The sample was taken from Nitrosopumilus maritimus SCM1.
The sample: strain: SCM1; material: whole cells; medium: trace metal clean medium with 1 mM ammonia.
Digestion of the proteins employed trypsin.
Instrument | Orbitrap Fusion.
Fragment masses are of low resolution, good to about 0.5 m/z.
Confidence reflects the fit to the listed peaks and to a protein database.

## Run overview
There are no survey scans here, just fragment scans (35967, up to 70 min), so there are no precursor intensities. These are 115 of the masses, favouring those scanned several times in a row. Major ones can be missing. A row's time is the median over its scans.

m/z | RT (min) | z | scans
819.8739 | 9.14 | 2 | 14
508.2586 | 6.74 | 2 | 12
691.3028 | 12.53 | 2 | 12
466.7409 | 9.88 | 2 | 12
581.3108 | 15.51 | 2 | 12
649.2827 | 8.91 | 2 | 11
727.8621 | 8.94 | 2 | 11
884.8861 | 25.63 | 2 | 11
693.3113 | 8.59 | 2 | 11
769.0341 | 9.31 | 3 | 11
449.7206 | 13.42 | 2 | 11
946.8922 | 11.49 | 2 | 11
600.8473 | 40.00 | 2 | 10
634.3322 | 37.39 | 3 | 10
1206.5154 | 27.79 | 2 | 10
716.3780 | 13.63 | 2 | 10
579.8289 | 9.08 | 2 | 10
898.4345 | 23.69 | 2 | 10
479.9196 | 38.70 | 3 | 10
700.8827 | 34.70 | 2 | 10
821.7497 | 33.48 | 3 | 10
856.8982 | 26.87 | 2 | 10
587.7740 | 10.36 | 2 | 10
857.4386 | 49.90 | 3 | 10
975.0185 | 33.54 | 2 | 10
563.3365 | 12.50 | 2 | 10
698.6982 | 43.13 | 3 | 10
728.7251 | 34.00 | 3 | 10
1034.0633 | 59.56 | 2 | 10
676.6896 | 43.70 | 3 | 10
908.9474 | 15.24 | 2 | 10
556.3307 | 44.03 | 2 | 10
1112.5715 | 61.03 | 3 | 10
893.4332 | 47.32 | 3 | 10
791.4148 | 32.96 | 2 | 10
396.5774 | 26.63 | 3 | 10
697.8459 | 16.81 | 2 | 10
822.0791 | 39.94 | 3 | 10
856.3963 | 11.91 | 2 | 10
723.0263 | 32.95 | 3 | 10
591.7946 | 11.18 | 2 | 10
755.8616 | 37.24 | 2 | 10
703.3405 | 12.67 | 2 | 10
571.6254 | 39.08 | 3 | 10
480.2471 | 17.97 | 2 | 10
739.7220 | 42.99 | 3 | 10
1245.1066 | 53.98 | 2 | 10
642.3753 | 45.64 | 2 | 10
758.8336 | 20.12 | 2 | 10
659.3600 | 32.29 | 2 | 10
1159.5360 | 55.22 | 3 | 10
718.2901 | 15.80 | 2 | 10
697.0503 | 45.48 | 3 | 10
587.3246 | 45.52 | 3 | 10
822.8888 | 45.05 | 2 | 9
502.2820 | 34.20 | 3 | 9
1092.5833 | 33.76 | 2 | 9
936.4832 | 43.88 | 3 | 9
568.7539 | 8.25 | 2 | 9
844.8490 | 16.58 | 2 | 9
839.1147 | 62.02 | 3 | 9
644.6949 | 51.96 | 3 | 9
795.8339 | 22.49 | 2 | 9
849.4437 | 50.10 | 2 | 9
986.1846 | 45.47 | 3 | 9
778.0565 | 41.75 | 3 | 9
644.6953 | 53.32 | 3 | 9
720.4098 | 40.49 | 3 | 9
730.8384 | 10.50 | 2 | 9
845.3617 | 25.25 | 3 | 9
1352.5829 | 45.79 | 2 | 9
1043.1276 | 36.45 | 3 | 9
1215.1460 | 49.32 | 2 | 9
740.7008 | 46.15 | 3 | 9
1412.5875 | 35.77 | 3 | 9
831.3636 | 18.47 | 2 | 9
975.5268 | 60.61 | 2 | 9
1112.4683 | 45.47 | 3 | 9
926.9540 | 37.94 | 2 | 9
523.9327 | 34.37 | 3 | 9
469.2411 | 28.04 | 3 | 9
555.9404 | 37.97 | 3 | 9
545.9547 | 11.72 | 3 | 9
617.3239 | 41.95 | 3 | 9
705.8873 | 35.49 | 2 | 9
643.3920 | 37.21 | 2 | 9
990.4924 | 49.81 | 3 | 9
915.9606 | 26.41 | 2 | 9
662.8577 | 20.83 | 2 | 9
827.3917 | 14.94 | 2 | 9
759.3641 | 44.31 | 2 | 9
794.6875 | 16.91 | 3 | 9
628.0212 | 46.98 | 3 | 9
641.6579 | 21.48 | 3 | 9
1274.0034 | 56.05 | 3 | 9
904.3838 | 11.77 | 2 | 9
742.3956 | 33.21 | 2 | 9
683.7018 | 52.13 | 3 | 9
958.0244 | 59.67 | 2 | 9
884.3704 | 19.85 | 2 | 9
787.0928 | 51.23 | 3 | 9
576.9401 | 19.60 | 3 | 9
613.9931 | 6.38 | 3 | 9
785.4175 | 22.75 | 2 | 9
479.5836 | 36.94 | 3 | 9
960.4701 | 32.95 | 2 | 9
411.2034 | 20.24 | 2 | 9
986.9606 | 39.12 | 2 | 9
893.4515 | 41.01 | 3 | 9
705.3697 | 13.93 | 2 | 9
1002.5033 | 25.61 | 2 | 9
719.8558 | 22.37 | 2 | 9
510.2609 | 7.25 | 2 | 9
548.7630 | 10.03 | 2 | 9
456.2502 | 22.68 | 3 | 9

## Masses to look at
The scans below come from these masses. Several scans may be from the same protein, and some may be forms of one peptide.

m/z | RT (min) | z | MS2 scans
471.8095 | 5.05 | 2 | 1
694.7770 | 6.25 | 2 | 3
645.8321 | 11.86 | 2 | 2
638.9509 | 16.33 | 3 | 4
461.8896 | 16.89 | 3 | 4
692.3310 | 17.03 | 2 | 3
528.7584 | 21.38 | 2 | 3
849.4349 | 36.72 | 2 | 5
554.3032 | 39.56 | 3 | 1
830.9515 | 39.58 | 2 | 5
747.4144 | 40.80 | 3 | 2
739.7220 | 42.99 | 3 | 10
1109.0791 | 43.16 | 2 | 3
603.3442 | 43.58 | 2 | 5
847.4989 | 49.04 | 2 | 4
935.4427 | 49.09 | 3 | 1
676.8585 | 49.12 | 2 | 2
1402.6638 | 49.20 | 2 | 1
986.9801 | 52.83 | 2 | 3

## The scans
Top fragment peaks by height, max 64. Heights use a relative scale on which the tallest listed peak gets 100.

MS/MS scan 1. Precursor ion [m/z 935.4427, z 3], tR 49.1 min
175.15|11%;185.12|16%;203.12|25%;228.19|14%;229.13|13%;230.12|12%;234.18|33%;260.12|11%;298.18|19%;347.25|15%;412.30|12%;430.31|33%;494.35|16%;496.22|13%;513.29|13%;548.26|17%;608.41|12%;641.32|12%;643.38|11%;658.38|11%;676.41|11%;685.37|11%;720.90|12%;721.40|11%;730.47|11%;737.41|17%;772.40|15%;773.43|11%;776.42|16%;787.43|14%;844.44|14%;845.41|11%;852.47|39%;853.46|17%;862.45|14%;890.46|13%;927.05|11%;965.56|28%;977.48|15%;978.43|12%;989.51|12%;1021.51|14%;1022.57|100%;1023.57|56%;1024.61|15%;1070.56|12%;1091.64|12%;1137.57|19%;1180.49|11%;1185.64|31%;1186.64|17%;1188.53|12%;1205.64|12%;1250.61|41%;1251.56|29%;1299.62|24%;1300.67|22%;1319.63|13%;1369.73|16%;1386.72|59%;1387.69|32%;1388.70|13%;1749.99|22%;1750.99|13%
Proposed peptide: TTLNPMGFDIDNVSNYGLDENFISK
Confidence: secure
Source protein: Phosphomevalonate dehydratase large subunit (Nmar_0053, A9A544)
Fragment matches: y9 = 1022.57, y12 = 1386.72, y9 M+1 = 1023.57, y7 = 852.47, y2 = 234.18, b4 = 430.31, y12 M+1 = 1387.69, y10 = 1185.64, y8 = 965.56, b2 = 203.12, y11 = 1299.62, y11 M+1 = 1300.67, b3-H2O = 298.18, y7 M+1 = 853.46, y10 M+1 = 1186.64, y6 = 737.41, b2-H2O = 185.12, y4 = 494.35, y3 = 347.25, b9 = 977.48, b8 = 862.45, b8-H2O = 844.44, b12 = 1319.63, b4-H2O = 412.30, b11 = 1205.64, b6-NH3 = 641.32, y5 = 608.41, b11-NH3 or y21(2+) = 1188.53, b6 = 658.38, a2 = 175.15

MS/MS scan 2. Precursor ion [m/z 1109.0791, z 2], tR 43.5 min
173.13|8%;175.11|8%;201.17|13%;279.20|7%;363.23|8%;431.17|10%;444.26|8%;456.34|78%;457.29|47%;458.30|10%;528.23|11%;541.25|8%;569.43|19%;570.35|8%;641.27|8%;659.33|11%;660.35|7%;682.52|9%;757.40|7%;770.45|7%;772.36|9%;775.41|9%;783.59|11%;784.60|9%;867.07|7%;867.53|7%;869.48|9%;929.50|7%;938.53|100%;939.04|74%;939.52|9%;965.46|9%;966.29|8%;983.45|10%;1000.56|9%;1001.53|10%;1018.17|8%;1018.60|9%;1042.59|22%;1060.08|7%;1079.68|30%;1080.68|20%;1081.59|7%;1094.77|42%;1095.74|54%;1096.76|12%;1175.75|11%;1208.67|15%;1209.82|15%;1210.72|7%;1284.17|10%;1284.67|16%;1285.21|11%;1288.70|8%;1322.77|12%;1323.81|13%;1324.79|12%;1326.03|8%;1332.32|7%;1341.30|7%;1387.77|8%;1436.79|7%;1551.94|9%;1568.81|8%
Proposed peptide: LLDPPLHEFLPNPEELSEK
Confidence: uncertain
Source protein: pyruvate, phosphate dikinase (Nmar_0951, A9A2D6), if the peptide is right
Fragment matches: y16(2+) = 938.53, y9 = 1042.59, y10-H2O(2+) = 569.43, y11-H2O = 1284.67, b10 = 1175.75, y3 = 363.23, y13 = 1568.81, y16-H2O(2+) = 929.50

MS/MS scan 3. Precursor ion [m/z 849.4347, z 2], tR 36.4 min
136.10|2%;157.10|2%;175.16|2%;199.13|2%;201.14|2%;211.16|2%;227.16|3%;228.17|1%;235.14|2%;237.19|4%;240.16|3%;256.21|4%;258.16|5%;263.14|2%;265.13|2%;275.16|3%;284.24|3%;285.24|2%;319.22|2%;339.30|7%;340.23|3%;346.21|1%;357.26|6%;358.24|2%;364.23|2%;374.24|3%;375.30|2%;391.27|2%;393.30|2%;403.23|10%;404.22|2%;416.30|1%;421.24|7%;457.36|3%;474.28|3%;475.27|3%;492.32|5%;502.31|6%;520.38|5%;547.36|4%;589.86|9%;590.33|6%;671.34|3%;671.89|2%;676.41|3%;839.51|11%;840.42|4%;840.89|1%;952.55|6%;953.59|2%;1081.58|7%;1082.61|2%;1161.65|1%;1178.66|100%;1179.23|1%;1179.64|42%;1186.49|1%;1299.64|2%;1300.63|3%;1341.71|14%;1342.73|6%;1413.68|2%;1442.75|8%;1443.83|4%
Proposed peptide: VGVTYPEIYEMQIR
Confidence: secure
Source protein: pyruvate, phosphate dikinase (Nmar_0951, A9A2D6)
Fragment matches: y9 = 1178.66, y10 = 1341.71, y6 = 839.51, y9(2+) = 589.86, y11 = 1442.75, b4-H2O = 339.30, y8 = 1081.58, b4 = 357.26, b5-H2O = 502.31, y10 M+1 = 1342.73, y7 = 952.55, b5 = 520.38, a5 = 492.32, y11 M+1 = 1443.83, y4 = 547.36, y6 M+1 = 840.42, b3 = 256.21, y5 = 676.41, y10(2+) = 671.34, y7 M+1 = 953.59, Imm-Y = 136.10, y1 = 175.16, b4 M+1 = 358.24, y8 M+1 = 1082.61, y3 = 416.30

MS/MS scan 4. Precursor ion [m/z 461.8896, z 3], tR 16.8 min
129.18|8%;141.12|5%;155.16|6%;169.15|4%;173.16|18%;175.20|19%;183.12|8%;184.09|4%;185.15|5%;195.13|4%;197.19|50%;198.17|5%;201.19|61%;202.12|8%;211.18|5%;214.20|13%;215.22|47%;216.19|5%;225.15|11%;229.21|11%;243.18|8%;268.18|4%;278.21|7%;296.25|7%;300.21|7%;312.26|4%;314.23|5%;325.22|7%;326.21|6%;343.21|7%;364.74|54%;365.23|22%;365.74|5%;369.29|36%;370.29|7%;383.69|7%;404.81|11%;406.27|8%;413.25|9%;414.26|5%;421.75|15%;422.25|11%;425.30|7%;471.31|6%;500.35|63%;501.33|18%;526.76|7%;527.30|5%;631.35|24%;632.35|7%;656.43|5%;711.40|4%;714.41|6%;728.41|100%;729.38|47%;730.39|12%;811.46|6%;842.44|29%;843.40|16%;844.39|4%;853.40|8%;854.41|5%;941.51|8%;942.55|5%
Proposed peptide: ELAEVNPMMGHR
Confidence: secure
Source protein: pyruvate, phosphate dikinase (Nmar_0951, A9A2D6)
Fragment matches: y6 = 728.41, y4 = 500.35, y6(2+) = 364.74, a2 = 215.22, y6 M+1 = 729.38, y3 = 369.29, y7 = 842.44, y5 = 631.35, y1 = 175.20, y4 M+1 = 501.33, y7 M+1 = 843.40, y7(2+) = 421.75, b2-H2O = 225.15, y8 = 941.51, b2 = 243.18, b4-H2O = 425.30, b3-H2O = 296.25, y5 M+1 = 632.35, y3 M+1 = 370.29, y8(2+) = 471.31, b3 = 314.23, b6 = 656.43, y3(2+) = 185.15, y8 M+1 = 942.55, y6-NH3 = 711.40, y2 = 312.26

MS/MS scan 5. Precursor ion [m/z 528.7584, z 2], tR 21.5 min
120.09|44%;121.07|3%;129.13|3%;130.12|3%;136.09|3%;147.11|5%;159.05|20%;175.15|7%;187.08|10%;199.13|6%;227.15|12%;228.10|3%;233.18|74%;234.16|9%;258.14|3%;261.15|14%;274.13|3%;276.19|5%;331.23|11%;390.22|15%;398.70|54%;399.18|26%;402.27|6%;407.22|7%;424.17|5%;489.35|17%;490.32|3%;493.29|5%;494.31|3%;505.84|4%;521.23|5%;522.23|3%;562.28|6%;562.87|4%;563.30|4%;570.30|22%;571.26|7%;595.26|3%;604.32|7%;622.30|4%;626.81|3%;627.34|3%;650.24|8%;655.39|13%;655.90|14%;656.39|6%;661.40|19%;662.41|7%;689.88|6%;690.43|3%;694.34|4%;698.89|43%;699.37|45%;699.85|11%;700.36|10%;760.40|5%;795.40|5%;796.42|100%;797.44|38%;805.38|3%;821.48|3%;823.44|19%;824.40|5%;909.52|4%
Proposed peptide: FLPEYMEK
Confidence: secure
Source protein: pyruvate, phosphate dikinase (Nmar_0951, A9A2D6)
Fragment matches: y6 = 796.42, a2 = 233.18, y6(2+) = 398.70, y5 = 699.37, y6 M+1 = 797.44, y4 = 570.30, y3-NH3 = 390.22, b2 = 261.15, b5 = 650.24, y4 M+1 = 571.26, y3 = 407.22, y2 = 276.19, y1 = 147.11, y7 = 909.52, Imm-Y = 136.09, y1-NH3 = 130.12, y2-H2O = 258.14, y1-H2O = 129.13

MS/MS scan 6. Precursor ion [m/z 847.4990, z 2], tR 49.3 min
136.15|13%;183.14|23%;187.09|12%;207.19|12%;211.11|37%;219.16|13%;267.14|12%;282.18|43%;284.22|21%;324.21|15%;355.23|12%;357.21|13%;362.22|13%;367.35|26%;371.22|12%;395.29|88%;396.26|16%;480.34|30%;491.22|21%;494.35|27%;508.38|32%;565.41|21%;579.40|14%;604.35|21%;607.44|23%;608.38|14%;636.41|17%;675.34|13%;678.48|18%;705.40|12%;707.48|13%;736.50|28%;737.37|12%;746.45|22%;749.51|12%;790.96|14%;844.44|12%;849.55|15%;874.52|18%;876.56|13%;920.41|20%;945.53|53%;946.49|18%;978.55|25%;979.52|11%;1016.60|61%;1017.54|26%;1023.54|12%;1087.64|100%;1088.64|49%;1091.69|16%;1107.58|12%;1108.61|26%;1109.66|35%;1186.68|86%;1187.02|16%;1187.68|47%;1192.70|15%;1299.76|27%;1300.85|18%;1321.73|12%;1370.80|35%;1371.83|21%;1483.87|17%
Proposed peptide: IPIAIVAAAQAAIEQSK
Confidence: secure
Source protein: pyruvate, phosphate dikinase (Nmar_0951, A9A2D6)
Fragment matches: y11 = 1087.64, b4 = 395.29, y12 = 1186.68, y10 = 1016.60, y9 = 945.53, y11 M+1 = 1088.64, b2 = 211.11, y14 = 1370.80, b5 = 508.38, a5 = 480.34, y13 = 1299.76, y10 M+1 = 1017.54, a4 = 367.35, b6 = 607.44, a2 = 183.14, y7 = 746.45, y4 = 491.22, y14 M+1 = 1371.83, y5 = 604.35, y13 M+1 = 1300.85, y8 = 874.52, b7 = 678.48, y9 M+1 = 946.49, y15 = 1483.87, b4 M+1 = 396.26, b3 = 324.21, a6 = 579.40, y16(2+) = 790.96, y6 = 675.34, y3 = 362.22, b8 = 749.51

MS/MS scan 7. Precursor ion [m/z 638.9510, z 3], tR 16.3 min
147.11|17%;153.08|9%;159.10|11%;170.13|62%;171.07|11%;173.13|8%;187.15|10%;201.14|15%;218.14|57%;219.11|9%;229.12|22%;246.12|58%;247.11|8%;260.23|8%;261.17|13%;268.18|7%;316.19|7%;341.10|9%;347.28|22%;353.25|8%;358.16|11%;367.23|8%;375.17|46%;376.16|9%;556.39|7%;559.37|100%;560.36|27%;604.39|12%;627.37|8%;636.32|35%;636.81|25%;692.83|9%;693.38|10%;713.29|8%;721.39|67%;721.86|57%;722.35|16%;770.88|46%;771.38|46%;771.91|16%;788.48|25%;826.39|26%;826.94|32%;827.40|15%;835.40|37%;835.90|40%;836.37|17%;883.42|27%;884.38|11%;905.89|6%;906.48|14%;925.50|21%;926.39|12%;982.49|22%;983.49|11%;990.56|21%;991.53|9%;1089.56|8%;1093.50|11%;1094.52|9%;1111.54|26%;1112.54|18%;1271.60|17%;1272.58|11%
Proposed peptide: NMEVGIC[+57.0215]GEHGGDPDSIK
Confidence: secure
Source protein: pyruvate, phosphate dikinase (Nmar_0951, A9A2D6)
Fragment matches: y5 = 559.37, y14(2+) = 721.39, b2 = 246.12, a2 = 218.14, y15(2+) = 770.88, b3 = 375.17, y16(2+) = 835.40, y12(2+) = 636.32, y5 M+1 = 560.36, y11 = 1111.54, y16-H2O(2+) = 826.39, y8 = 788.48, y3 = 347.28, b2-NH3 = 229.12, y9 = 925.50, b9 = 990.56, y11 M+1 = 1112.54, y1 = 147.11, y12 = 1271.60, y9 M+1 = 926.39, b3-NH3 = 358.16, y11-H2O = 1093.50, y12 M+1 = 1272.58, y13(2+) = 692.83, y11-H2O M+1 = 1094.52, b3 M+1 = 376.16, b9 M+1 = 991.53, b6-NH3 or y12-H2O(2+) = 627.37, y2 = 260.23, y11(2+) = 556.39

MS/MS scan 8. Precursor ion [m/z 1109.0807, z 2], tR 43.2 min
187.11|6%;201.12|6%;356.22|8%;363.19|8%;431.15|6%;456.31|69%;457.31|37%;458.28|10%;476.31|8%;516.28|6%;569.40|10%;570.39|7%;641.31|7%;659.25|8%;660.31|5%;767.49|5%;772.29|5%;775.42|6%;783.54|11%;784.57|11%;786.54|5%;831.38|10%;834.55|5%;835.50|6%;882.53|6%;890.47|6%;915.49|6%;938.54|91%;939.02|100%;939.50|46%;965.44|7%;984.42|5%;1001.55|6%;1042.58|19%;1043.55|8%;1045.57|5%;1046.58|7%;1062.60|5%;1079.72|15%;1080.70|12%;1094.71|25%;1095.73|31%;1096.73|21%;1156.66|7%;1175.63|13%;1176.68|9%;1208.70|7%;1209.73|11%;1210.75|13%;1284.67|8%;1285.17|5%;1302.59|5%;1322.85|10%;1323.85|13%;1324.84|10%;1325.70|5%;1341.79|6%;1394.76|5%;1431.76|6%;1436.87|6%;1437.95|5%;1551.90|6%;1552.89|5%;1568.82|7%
Proposed peptide: LLDPPLHEFLPNPEELSEK
Confidence: secure
Source protein: pyruvate, phosphate dikinase (Nmar_0951, A9A2D6)
Fragment matches: y16(2+) = 938.54, y9 = 1042.58, b10 = 1175.63, y7 = 831.38, y10-H2O(2+) = 569.40, b10 M+1 = 1176.68, y9 M+1 = 1043.55, y4 = 476.31, y11-H2O = 1284.67, y3 = 363.19, y13 = 1568.82, y12 = 1431.76, b8 = 915.49, b7 = 786.54, y11 = 1302.59, b9 = 1062.60

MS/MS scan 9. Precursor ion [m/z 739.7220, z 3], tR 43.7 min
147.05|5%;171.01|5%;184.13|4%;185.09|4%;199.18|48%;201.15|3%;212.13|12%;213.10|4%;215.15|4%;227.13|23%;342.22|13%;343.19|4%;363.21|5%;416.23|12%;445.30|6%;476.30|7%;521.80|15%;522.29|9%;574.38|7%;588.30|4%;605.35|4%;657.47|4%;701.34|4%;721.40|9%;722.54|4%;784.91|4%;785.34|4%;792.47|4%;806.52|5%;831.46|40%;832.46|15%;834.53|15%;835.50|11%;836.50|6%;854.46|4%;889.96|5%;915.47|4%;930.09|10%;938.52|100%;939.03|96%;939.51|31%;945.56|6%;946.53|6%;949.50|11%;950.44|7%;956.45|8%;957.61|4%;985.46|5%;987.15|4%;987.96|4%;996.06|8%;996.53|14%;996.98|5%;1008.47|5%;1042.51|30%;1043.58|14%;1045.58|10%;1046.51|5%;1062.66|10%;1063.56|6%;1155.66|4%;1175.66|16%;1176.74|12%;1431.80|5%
The same neutral mass as scan 8, at another charge. The peaks in common include scan 8's b9, b10, y3, y4, y7, y9, y12 and y16(2+).
Proposed peptide: LLDPPLHEFLPNPEELSEK
Confidence: secure
Source protein: pyruvate, phosphate dikinase (Nmar_0951, A9A2D6)
Fragment matches: y16(2+) = 938.52, a2 = 199.18, y7 = 831.46, y9 = 1042.51, b2 = 227.13, b10 = 1175.66, y9(2+) = 521.80, y7 M+1 = 832.46, y9 M+1 = 1043.58, b3 = 342.22, y7(2+) = 416.23, b10 M+1 = 1176.74, b9 = 1062.66, y17(2+) = 996.06, y4 = 476.30, y8 = 945.56, b9 M+1 = 1063.56, y15(2+) = 889.96, y3 = 363.21, y1 = 147.05, y12 = 1431.80, y13(2+) = 784.91, y10 = 1155.66, y5 = 605.35, y17-H2O(2+) = 987.15, b8 = 915.47

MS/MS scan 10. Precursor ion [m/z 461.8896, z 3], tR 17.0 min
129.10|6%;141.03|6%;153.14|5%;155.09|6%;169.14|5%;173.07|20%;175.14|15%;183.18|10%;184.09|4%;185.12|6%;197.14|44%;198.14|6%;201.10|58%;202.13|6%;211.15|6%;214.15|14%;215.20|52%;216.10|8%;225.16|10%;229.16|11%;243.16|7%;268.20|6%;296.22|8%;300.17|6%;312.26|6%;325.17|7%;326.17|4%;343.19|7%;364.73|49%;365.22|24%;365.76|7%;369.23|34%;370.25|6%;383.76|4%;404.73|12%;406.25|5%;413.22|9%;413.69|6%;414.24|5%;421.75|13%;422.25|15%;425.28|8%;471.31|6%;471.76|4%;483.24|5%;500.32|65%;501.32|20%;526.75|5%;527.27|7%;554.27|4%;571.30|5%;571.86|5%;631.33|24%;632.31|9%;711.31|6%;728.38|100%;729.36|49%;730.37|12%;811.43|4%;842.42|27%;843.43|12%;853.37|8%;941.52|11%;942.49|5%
Same precursor as scan 4 and at about the same time. The peaks in common include that scan's y4, y5, y6, y6(2+), y7, y7(2+), y8 and y8(2+).
Proposed peptide: ELAEVNPMMGHR
Confidence: secure
Source protein: pyruvate, phosphate dikinase (Nmar_0951, A9A2D6)
Fragment matches: y6 = 728.38, y4 = 500.32, a2 = 215.20, y6(2+) = 364.73, y6 M+1 = 729.36, y3 = 369.23, y7 = 842.42, y5 = 631.33, y4 M+1 = 501.32, y1 = 175.14, y7(2+) = 421.75, y7 M+1 = 843.43, y8 = 941.52, b2-H2O = 225.16, y5 M+1 = 632.31, b4-H2O = 425.28, b3-H2O = 296.22, b2 = 243.16, y8(2+) = 471.31, y3(2+) = 185.12, y2 = 312.26, y6-NH3 = 711.31, y3 M+1 = 370.25, y4-NH3 = 483.24, y8 M+1 = 942.49, y10(2+) = 571.30

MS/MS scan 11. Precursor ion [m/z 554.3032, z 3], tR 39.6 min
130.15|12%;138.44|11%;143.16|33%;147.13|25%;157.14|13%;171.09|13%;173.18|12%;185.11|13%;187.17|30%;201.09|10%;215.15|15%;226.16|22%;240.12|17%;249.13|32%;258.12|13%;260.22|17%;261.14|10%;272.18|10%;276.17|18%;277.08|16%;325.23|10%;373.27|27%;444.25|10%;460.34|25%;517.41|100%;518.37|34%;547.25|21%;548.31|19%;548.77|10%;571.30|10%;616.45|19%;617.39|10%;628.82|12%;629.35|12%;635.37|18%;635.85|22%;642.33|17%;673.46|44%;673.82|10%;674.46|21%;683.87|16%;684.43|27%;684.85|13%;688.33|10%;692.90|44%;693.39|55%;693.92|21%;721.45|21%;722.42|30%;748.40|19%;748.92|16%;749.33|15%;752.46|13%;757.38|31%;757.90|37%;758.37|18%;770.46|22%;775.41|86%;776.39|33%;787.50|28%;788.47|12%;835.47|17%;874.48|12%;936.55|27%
Proposed peptide: SPFQSIDVNGVGSLIK
Confidence: secure
Source protein: pyruvate, phosphate dikinase (Nmar_0951, A9A2D6)
Fragment matches: y5 = 517.41, b7 = 775.41, y7 = 673.46, b15(2+) = 757.90, y5 M+1 = 518.37, b7 M+1 = 776.39, b7-H2O = 757.38, y3(2+) = 187.17, y8 or y15(2+) = 787.50, y3 = 373.27, y1 = 147.13, y4 = 460.34, b13-H2O(2+) = 635.85, b5 = 547.25, y6 = 616.45, y2 = 260.22, b6-H2O = 642.33, b15-H2O(2+) = 748.92, b2 = 185.11, a2 = 157.14, b8 = 874.48, y1-NH3 = 130.15, y6 M+1 = 617.39

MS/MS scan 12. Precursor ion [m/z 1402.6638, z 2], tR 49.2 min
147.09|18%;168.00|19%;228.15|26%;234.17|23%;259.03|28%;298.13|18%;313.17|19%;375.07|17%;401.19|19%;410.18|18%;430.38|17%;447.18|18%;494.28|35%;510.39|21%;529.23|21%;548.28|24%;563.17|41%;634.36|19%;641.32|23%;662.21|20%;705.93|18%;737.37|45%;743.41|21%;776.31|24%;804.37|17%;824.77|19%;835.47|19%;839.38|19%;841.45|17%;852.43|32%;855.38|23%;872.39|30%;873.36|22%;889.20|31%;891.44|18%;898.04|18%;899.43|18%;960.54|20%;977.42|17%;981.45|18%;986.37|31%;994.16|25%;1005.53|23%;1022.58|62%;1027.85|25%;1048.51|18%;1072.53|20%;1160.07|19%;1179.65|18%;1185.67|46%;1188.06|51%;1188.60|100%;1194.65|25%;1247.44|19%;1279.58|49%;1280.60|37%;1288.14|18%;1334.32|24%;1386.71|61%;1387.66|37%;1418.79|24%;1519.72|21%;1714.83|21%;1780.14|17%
The same neutral mass as scan 1, at another charge and at about the same time. Shared peaks include that scan's b9, y2, y4, y6, y7, y9, y10 and y12.
Proposed peptide: TTLNPMGFDIDNVSNYGLDENFISK
Confidence: secure
Source protein: Phosphomevalonate dehydratase large subunit (Nmar_0053, A9A544)
Fragment matches: y9 = 1022.58, y12 = 1386.71, y21(2+) = 1188.06, y10 = 1185.67, y6 = 737.37, y12 M+1 = 1387.66, y4 = 494.28, y7 = 852.43, b13 = 1418.79, y9-NH3 = 1005.53, y2 = 234.17, b6-NH3 = 641.32, y15 = 1714.83, b5-NH3 = 510.39, y13(2+) = 743.41, b9-NH3 = 960.54, b10-H2O = 1072.53, y7-NH3 = 835.47, y1 = 147.09, b3-H2O = 298.13, b4 = 430.38, b9 = 977.42

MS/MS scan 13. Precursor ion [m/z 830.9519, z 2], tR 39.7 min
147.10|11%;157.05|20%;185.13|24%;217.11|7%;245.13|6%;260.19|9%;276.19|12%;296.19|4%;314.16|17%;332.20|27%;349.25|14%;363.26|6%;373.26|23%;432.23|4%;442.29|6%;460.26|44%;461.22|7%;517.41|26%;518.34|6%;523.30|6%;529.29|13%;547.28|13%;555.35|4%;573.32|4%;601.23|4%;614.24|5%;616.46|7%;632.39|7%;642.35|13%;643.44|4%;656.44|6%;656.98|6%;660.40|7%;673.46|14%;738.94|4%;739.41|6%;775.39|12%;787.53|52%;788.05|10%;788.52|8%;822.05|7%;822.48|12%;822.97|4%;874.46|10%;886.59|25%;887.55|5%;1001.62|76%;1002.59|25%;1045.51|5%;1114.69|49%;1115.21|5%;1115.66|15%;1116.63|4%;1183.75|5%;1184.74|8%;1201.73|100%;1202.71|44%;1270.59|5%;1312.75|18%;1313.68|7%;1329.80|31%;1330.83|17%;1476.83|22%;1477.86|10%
The same neutral mass as scan 11, at another charge and at about the same time. The peaks in common include that scan's b7, b8, y1, y2, y3, y5, y6 and y7.
Proposed peptide: SPFQSIDVNGVGSLIK
Confidence: secure
Source protein: pyruvate, phosphate dikinase (Nmar_0951, A9A2D6)
Fragment matches: y12 = 1201.73, y10 = 1001.62, y8 = 787.53, y11 = 1114.69, b4 or y4 = 460.26, y12 M+1 = 1202.71, y13 = 1329.80, b3 = 332.20, y5 = 517.41, y9 = 886.59, y10 M+1 = 1002.59, b2 = 185.13, y3 = 373.26, y14 = 1476.83, a2 = 157.05, y13-NH3 = 1312.75, y13 M+1 = 1330.83, b3-H2O = 314.16, y7 = 673.46, b5-H2O = 529.29, b6-H2O = 642.35, b5 = 547.28, b7 = 775.39, y1 = 147.10, y14 M+1 = 1477.86, b8 = 874.46, y2 = 260.19, y6 = 616.46, y13-NH3 M+1 = 1313.68, a6 = 632.39, b6 = 660.40, p-H2O(2+) = 822.05, y5 M+1 = 518.34, y9 M+1 = 887.55, b13-H2O = 1270.59, b10 = 1045.51, a4 = 432.23, y14(2+) = 738.94

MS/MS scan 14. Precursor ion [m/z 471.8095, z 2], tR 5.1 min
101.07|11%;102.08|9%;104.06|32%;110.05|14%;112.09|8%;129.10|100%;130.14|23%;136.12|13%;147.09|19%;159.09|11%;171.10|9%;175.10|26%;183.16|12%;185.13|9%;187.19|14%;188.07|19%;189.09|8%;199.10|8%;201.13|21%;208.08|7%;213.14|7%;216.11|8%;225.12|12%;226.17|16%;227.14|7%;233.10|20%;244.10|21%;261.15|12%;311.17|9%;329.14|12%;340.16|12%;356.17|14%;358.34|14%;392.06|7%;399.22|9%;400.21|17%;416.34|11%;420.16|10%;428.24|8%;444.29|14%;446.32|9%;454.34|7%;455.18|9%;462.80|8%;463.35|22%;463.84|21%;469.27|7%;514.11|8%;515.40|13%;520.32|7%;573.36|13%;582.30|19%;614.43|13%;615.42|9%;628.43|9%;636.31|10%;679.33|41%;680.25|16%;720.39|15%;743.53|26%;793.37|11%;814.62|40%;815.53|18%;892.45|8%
Proposed peptide: KAEVVLKR
Confidence: secure
Source protein: pyruvate, phosphate dikinase (Nmar_0951, A9A2D6)
Fragment matches: y7 = 814.62, y1 = 175.10, y6 = 743.53, y7 M+1 = 815.53, y4 = 515.40, y5 = 614.43, b3 = 329.14, b2-NH3 = 183.16, a1 = 101.07, y3 = 416.34, b3-H2O = 311.17, p-H2O(2+) = 462.80, b4 = 428.24

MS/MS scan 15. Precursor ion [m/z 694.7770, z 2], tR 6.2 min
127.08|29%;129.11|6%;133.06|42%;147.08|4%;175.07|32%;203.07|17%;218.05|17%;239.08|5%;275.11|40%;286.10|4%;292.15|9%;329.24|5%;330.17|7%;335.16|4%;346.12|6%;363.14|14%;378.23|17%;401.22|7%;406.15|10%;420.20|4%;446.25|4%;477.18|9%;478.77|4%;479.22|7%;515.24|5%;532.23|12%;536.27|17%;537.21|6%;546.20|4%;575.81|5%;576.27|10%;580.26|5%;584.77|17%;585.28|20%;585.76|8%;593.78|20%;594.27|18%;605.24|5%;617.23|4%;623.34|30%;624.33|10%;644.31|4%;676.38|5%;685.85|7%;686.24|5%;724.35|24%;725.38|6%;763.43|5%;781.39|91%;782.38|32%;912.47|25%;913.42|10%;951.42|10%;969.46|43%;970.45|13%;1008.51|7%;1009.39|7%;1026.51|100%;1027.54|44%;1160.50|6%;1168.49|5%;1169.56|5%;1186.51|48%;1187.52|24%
Proposed peptide: AMC[+57.0215]GGMGTSGTC[+57.0215]AK
Confidence: secure
Source protein: Phosphomevalonate dehydratase large subunit (Nmar_0053, A9A544)
Fragment matches: y11 = 1026.51, y8 = 781.39, y12 = 1186.51, y11 M+1 = 1027.54, y10 = 969.46, a2 = 175.07, y8 M+1 = 782.38, y6 = 623.34, y9 = 912.47, y12 M+1 = 1187.52, y7 = 724.35, y12(2+) = 593.78, y5 = 536.27, b2 = 203.07, y2 = 218.05, y3 = 378.23, y12-H2O(2+) = 584.77, b3 = 363.14, y10 M+1 = 970.45, y9 M+1 = 913.42, y6 M+1 = 624.33, y10-H2O = 951.42, b5 = 477.18, p-H2O(2+) = 685.85, y11-H2O = 1008.51, y4 = 479.22, y5 M+1 = 537.21, y7 M+1 = 725.38, y1-H2O = 129.11, b3-NH3 = 346.12, y8-H2O = 763.43, y12-H2O = 1168.49, a6 = 580.26, y6-H2O = 605.24, a3 = 335.16, b4 = 420.20, y1 = 147.08

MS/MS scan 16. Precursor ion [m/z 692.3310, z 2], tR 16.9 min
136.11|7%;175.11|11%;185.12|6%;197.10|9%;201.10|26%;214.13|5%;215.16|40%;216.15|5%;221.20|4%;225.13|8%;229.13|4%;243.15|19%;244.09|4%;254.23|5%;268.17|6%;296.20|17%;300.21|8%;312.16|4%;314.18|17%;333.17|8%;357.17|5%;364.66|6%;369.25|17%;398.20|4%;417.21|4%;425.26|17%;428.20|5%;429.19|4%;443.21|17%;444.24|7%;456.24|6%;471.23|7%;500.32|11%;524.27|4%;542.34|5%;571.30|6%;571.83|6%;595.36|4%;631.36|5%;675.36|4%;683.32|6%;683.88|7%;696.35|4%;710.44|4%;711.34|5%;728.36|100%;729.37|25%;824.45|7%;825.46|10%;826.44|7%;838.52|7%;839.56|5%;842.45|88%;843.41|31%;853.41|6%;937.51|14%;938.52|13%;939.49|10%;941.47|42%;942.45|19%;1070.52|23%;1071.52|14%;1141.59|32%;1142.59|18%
Same neutral mass as scan 4, at another charge and at about the same time. Shared peaks include that scan's y3, y4, y5, y6, y6(2+), y7, y8 and y8(2+).
Proposed peptide: ELAEVNPMMGHR
Confidence: secure
Source protein: pyruvate, phosphate dikinase (Nmar_0951, A9A2D6)
Fragment matches: y6 = 728.36, y7 = 842.45, y8 = 941.47, a2 = 215.16, y10 = 1141.59, y7 M+1 = 843.41, y6 M+1 = 729.37, y9 = 1070.52, b2 = 243.15, y8 M+1 = 942.45, y10 M+1 = 1142.59, b4 = 443.21, y3 = 369.25, b4-H2O = 425.26, b3-H2O = 296.20, b3 = 314.18, y9 M+1 = 1071.52, y1 = 175.11, y4 = 500.32, y7-NH3 = 825.46, b2-H2O = 225.13, y8(2+) = 471.23, y7-H2O = 824.45, b4 M+1 = 444.24, y6(2+) = 364.66, p-H2O(2+) = 683.32, y10(2+) = 571.30, b5 = 542.34, y5 = 631.36, y6-NH3 = 711.34, y6-H2O = 710.44, y2 = 312.16, b5-H2O = 524.27

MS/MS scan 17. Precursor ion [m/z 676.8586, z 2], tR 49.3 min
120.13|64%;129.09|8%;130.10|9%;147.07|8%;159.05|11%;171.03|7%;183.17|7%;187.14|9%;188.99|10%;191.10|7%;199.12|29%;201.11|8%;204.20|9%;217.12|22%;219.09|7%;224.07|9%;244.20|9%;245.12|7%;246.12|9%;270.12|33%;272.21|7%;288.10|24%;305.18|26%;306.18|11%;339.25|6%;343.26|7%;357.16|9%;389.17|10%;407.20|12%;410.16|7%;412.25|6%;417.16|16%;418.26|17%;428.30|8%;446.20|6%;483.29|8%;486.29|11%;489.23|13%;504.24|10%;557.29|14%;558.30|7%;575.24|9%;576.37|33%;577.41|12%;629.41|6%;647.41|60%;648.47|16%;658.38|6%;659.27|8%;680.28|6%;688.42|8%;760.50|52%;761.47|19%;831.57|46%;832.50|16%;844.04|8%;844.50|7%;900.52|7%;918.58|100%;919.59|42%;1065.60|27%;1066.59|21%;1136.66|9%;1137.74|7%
Proposed peptide: ESAFSALASALTGK
Confidence: secure
Source protein: Phosphomevalonate dehydratase large subunit (Nmar_0053, A9A544)
Fragment matches: y10 = 918.58, Imm-F = 120.13, y7 = 647.41, y8 = 760.50, y9 = 831.57, y10 M+1 = 919.59, y6 = 576.37, b3-H2O = 270.12, b2-H2O = 199.12, y11 = 1065.60, y3 = 305.18, b3 = 288.10, b2 = 217.12, y11 M+1 = 1066.59, y8 M+1 = 761.47, y4 = 418.26, y7 M+1 = 648.47, b4-H2O = 417.16, y9 M+1 = 832.50, y5 = 489.23, a4 = 407.20, y6 M+1 = 577.41, a2 = 188.99, b5-H2O = 504.24, y1-NH3 = 130.10, y2-NH3 = 187.14, b6-H2O = 575.24, y2 = 204.20, y12 = 1136.66, y1-H2O = 129.09, y1 = 147.07, b7-H2O = 688.42, y12 M+1 = 1137.74, y10-H2O = 900.52, y7-H2O = 629.41

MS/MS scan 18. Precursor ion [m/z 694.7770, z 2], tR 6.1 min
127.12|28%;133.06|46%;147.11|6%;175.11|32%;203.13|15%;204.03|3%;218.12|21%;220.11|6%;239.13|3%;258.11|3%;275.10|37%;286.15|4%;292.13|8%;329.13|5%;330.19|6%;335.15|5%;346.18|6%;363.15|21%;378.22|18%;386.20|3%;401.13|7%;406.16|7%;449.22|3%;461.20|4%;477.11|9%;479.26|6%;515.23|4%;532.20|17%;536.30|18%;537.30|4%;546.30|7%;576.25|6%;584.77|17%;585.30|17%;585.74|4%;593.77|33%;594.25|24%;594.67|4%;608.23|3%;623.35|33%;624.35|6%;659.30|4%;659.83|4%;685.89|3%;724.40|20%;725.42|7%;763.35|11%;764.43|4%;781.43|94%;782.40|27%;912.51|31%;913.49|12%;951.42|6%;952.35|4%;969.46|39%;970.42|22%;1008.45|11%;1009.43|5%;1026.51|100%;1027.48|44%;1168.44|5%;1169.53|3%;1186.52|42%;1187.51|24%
Same precursor as scan 15 and at about the same time. Recurring here: scan 15's y6, y7, y8, y9, y10, y11, y12 and y12(2+).
Proposed peptide: AMC[+57.0215]GGMGTSGTC[+57.0215]AK
Confidence: secure
Source protein: Phosphomevalonate dehydratase large subunit (Nmar_0053, A9A544)
Fragment matches: y11 = 1026.51, y8 = 781.43, y11 M+1 = 1027.48, y12 = 1186.52, y10 = 969.46, y6 = 623.35, y12(2+) = 593.77, a2 = 175.11, y9 = 912.51, y8 M+1 = 782.40, y12 M+1 = 1187.51, y10 M+1 = 970.42, b3 = 363.15, y2 = 218.12, y7 = 724.40, y3 = 378.22, y5 = 536.30, y12-H2O(2+) = 584.77, b2 = 203.13, y9 M+1 = 913.49, y11-H2O = 1008.45, y8-H2O = 763.35, b5 = 477.11, y7 M+1 = 725.42, b3-NH3 = 346.18, y10-H2O = 951.42, y4 = 479.26, y1 = 147.11, y6 M+1 = 624.35, y12-H2O = 1168.44, a3 = 335.15, y13(2+) = 659.30, y4-H2O = 461.20, y5 M+1 = 537.30, a5 = 449.22, p-H2O(2+) = 685.89, b6 = 608.23

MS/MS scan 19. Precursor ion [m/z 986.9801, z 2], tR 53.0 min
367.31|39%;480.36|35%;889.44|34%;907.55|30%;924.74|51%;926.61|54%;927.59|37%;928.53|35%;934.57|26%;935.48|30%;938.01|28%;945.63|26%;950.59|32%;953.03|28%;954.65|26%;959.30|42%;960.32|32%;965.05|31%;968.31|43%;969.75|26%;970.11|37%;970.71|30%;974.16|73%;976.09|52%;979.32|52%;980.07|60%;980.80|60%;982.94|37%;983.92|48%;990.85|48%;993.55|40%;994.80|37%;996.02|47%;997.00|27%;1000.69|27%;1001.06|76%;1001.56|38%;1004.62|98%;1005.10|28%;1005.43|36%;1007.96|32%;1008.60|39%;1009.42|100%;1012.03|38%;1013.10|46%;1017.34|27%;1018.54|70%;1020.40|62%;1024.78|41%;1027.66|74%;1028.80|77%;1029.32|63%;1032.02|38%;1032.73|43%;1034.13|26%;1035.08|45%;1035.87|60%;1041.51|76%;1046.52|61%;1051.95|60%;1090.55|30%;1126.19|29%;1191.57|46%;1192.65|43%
Proposed peptide: VNDPNELTYGMLGFFAGK
Confidence: uncertain
Source protein: Phosphomevalonate dehydratase large subunit (Nmar_0053, A9A544), if the peptide is right
Fragment matches: b9 = 1046.52, y11 = 1191.57, y11 M+1 = 1192.65, y10 = 1090.55

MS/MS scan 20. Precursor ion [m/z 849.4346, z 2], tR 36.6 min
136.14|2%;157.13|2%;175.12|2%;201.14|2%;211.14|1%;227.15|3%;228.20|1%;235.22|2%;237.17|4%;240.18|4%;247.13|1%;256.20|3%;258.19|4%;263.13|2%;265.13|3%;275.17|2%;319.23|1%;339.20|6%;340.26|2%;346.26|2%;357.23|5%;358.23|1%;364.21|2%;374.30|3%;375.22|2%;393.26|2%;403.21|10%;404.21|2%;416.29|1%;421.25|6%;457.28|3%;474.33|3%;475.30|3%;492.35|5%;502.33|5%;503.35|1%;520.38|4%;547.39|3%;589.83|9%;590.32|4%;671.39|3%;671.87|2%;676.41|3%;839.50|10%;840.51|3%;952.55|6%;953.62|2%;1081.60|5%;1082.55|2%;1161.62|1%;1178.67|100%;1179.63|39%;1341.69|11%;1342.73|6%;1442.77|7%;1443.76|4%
Same precursor as scan 3 and at about the same time. Recurring here: that scan's y6, y7, y8, y9, y9(2+), y10, y10(2+) and y11.
Proposed peptide: VGVTYPEIYEMQIR
Confidence: secure
Source protein: pyruvate, phosphate dikinase (Nmar_0951, A9A2D6)
Fragment matches: y9 = 1178.67, y9 M+1 = 1179.63, y10 = 1341.69, y6 = 839.50, y9(2+) = 589.83, y11 = 1442.77, y7 = 952.55, y10 M+1 = 1342.73, b4-H2O = 339.20, b5-H2O = 502.33, y8 = 1081.60, b4 = 357.23, a5 = 492.35, y11 M+1 = 1443.76, b5 = 520.38, y10(2+) = 671.39, y5 = 676.41, y4 = 547.39, b3 = 256.20, Imm-Y = 136.14, y7 M+1 = 953.62, y8 M+1 = 1082.55, b4 M+1 = 358.23, b5-H2O M+1 = 503.35, y3 = 416.29

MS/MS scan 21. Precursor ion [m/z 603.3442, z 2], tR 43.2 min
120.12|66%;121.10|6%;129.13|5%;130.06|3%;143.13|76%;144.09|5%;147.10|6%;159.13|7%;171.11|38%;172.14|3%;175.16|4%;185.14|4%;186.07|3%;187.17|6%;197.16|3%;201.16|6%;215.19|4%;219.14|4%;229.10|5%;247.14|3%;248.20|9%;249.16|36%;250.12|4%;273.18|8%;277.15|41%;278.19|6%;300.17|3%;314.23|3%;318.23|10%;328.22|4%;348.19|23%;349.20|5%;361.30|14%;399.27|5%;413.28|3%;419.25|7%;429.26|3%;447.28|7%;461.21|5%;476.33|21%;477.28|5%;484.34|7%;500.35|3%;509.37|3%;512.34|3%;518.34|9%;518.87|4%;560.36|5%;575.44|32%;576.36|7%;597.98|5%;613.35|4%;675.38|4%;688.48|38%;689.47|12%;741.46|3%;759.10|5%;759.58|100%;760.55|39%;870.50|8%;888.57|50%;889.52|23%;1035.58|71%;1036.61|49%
Proposed peptide: AVFEALVDLTK
Confidence: secure
Source protein: pyruvate, phosphate dikinase (Nmar_0951, A9A2D6)
Fragment matches: y7 = 759.58, a2 = 143.13, y9 = 1035.58, Imm-F = 120.12, y8 = 888.57, y9 M+1 = 1036.61, y7 M+1 = 760.55, b2 = 171.11, y6 = 688.48, y5 = 575.44, y8 M+1 = 889.52, y4 = 476.33, y3 = 361.30, y6 M+1 = 689.47, b3 = 318.23, y2 = 248.20, b5 = 518.34, y8-H2O = 870.50, y5 M+1 = 576.36, a4 = 419.25, b4 = 447.28, y1 = 147.10, y1-H2O = 129.13, y4 M+1 = 477.28, b6-H2O = 613.35, b3-H2O = 300.17, b4-H2O = 429.26, y7-H2O = 741.46, b5-H2O = 500.35

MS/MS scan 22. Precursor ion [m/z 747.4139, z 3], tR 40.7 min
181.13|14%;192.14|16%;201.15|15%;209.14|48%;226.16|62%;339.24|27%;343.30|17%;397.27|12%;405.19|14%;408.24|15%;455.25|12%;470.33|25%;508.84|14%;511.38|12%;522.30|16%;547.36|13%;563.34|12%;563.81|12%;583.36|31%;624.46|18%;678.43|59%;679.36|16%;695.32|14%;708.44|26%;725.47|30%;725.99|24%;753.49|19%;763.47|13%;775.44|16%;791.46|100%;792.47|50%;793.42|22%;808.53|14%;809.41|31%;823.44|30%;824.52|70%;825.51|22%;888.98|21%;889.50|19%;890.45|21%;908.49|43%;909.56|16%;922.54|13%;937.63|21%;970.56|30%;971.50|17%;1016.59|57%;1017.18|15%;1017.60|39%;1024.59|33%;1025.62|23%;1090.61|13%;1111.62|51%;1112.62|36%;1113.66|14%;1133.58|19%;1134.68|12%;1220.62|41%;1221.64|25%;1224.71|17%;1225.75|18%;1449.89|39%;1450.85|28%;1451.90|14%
Proposed peptide: AHPQIMIPQISSIAELNHIK
Confidence: secure
Source protein: pyruvate, phosphate dikinase (Nmar_0951, A9A2D6)
Fragment matches: b7 = 791.46, y7 = 824.52, b6 = 678.43, b9 or y18(2+) = 1016.59, y10 = 1111.62, b7 M+1 = 792.47, b2 = 209.14, y13 = 1449.89, y10 M+1 = 1112.62, y9 = 1024.59, b15(2+) = 809.41, y13(2+) = 725.47, y13 M+1 = 1450.85, y9 M+1 = 1025.62, y7 M+1 = 825.51, y8 = 937.63, y6 = 753.49, y5 = 624.46, y11 = 1224.71, b6 M+1 = 679.36, b9(2+) = 508.84, a2 = 181.13, b17(2+) = 922.54, b5 = 547.36, a7 = 763.47, y3 = 397.27, y4 = 511.38

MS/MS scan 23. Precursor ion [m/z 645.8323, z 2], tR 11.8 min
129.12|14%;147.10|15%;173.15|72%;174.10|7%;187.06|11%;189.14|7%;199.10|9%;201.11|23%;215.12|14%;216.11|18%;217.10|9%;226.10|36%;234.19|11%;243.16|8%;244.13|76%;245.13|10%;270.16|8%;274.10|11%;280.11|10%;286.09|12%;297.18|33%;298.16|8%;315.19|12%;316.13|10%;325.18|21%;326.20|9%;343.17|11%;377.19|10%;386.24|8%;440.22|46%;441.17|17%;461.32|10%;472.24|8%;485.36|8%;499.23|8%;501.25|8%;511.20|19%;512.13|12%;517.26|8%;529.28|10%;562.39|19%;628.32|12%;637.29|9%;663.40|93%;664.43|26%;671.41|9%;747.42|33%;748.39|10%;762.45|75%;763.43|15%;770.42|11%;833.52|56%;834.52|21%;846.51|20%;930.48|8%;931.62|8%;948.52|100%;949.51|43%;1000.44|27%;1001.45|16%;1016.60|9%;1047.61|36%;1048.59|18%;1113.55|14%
Proposed peptide: ENVDAVTTNSIK
Confidence: secure
Source protein: Phosphomevalonate dehydratase large subunit (Nmar_0053, A9A544)
Fragment matches: y9 = 948.52, y6 = 663.40, b2 = 244.13, y7 = 762.45, y8 = 833.52, b4-H2O = 440.22, y9 M+1 = 949.51, y10 = 1047.61, b2-H2O = 226.10, y6 M+1 = 664.43, y8 M+1 = 834.52, b3-H2O = 325.18, b5-H2O = 511.20, y5 = 562.39, y10 M+1 = 1048.59, a2 = 216.11, y7 M+1 = 763.43, y1 = 147.10, y1-H2O = 129.12, a3 = 315.19, b6 = 628.32, b3 = 343.17, b5 = 529.28, y4 = 461.32, a5 = 501.25, y2-NH3 = 243.16, y9-H2O = 930.48

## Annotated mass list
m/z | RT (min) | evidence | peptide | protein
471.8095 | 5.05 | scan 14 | KAEVVLKR | pyruvate, phosphate dikinase (A9A2D6)
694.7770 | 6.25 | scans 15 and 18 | AMC[+57.0215]GGMGTSGTC[+57.0215]AK | Phosphomevalonate dehydratase large subunit (A9A544)
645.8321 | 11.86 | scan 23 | ENVDAVTTNSIK | Phosphomevalonate dehydratase large subunit (A9A544)
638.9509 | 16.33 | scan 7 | NMEVGIC[+57.0215]GEHGGDPDSIK | pyruvate, phosphate dikinase (A9A2D6)
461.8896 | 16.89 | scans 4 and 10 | ELAEVNPMMGHR | pyruvate, phosphate dikinase (A9A2D6)
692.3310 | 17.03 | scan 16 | ELAEVNPMMGHR | pyruvate, phosphate dikinase (A9A2D6)
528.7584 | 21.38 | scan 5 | FLPEYMEK | pyruvate, phosphate dikinase (A9A2D6)
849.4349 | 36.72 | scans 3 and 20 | VGVTYPEIYEMQIR | pyruvate, phosphate dikinase (A9A2D6)
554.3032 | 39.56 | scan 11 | SPFQSIDVNGVGSLIK | pyruvate, phosphate dikinase (A9A2D6)
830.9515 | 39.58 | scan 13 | SPFQSIDVNGVGSLIK | pyruvate, phosphate dikinase (A9A2D6)
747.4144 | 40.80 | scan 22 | AHPQIMIPQISSIAELNHIK | pyruvate, phosphate dikinase (A9A2D6)
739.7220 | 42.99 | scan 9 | LLDPPLHEFLPNPEELSEK | pyruvate, phosphate dikinase (A9A2D6)
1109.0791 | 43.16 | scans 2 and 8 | LLDPPLHEFLPNPEELSEK | pyruvate, phosphate dikinase (A9A2D6)
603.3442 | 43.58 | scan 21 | AVFEALVDLTK | pyruvate, phosphate dikinase (A9A2D6)
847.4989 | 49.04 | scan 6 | IPIAIVAAAQAAIEQSK | pyruvate, phosphate dikinase (A9A2D6)
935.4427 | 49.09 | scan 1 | TTLNPMGFDIDNVSNYGLDENFISK | Phosphomevalonate dehydratase large subunit (A9A544)
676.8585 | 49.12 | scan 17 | ESAFSALASALTGK | Phosphomevalonate dehydratase large subunit (A9A544)
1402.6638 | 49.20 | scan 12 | TTLNPMGFDIDNVSNYGLDENFISK | Phosphomevalonate dehydratase large subunit (A9A544)
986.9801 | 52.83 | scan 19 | VNDPNELTYGMLGFFAGK (uncertain) | Phosphomevalonate dehydratase large subunit (A9A544), if the peptide is right

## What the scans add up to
- Scans 1, 12, 15, 17, 18 and 23: 4 peptides of Phosphomevalonate dehydratase large subunit (Nmar_0053, A9A544). These scans cover residues 75-99, 155-168, 226-239 and 346-357 of its 384 residues. Scan 19 may belong here too.
- Scans 3, 4, 5, 6, 7, 8, 9, 10, 11, 13, 14, 16, 20, 21 and 22: 10 peptides of pyruvate, phosphate dikinase (Nmar_0951, A9A2D6). These scans cover residues 621-639, 654-661, 664-675, 679-703, 708-727, 795-802, 808-823, 835-852 and 869-885 of its 887 residues. Scan 2 may belong here too.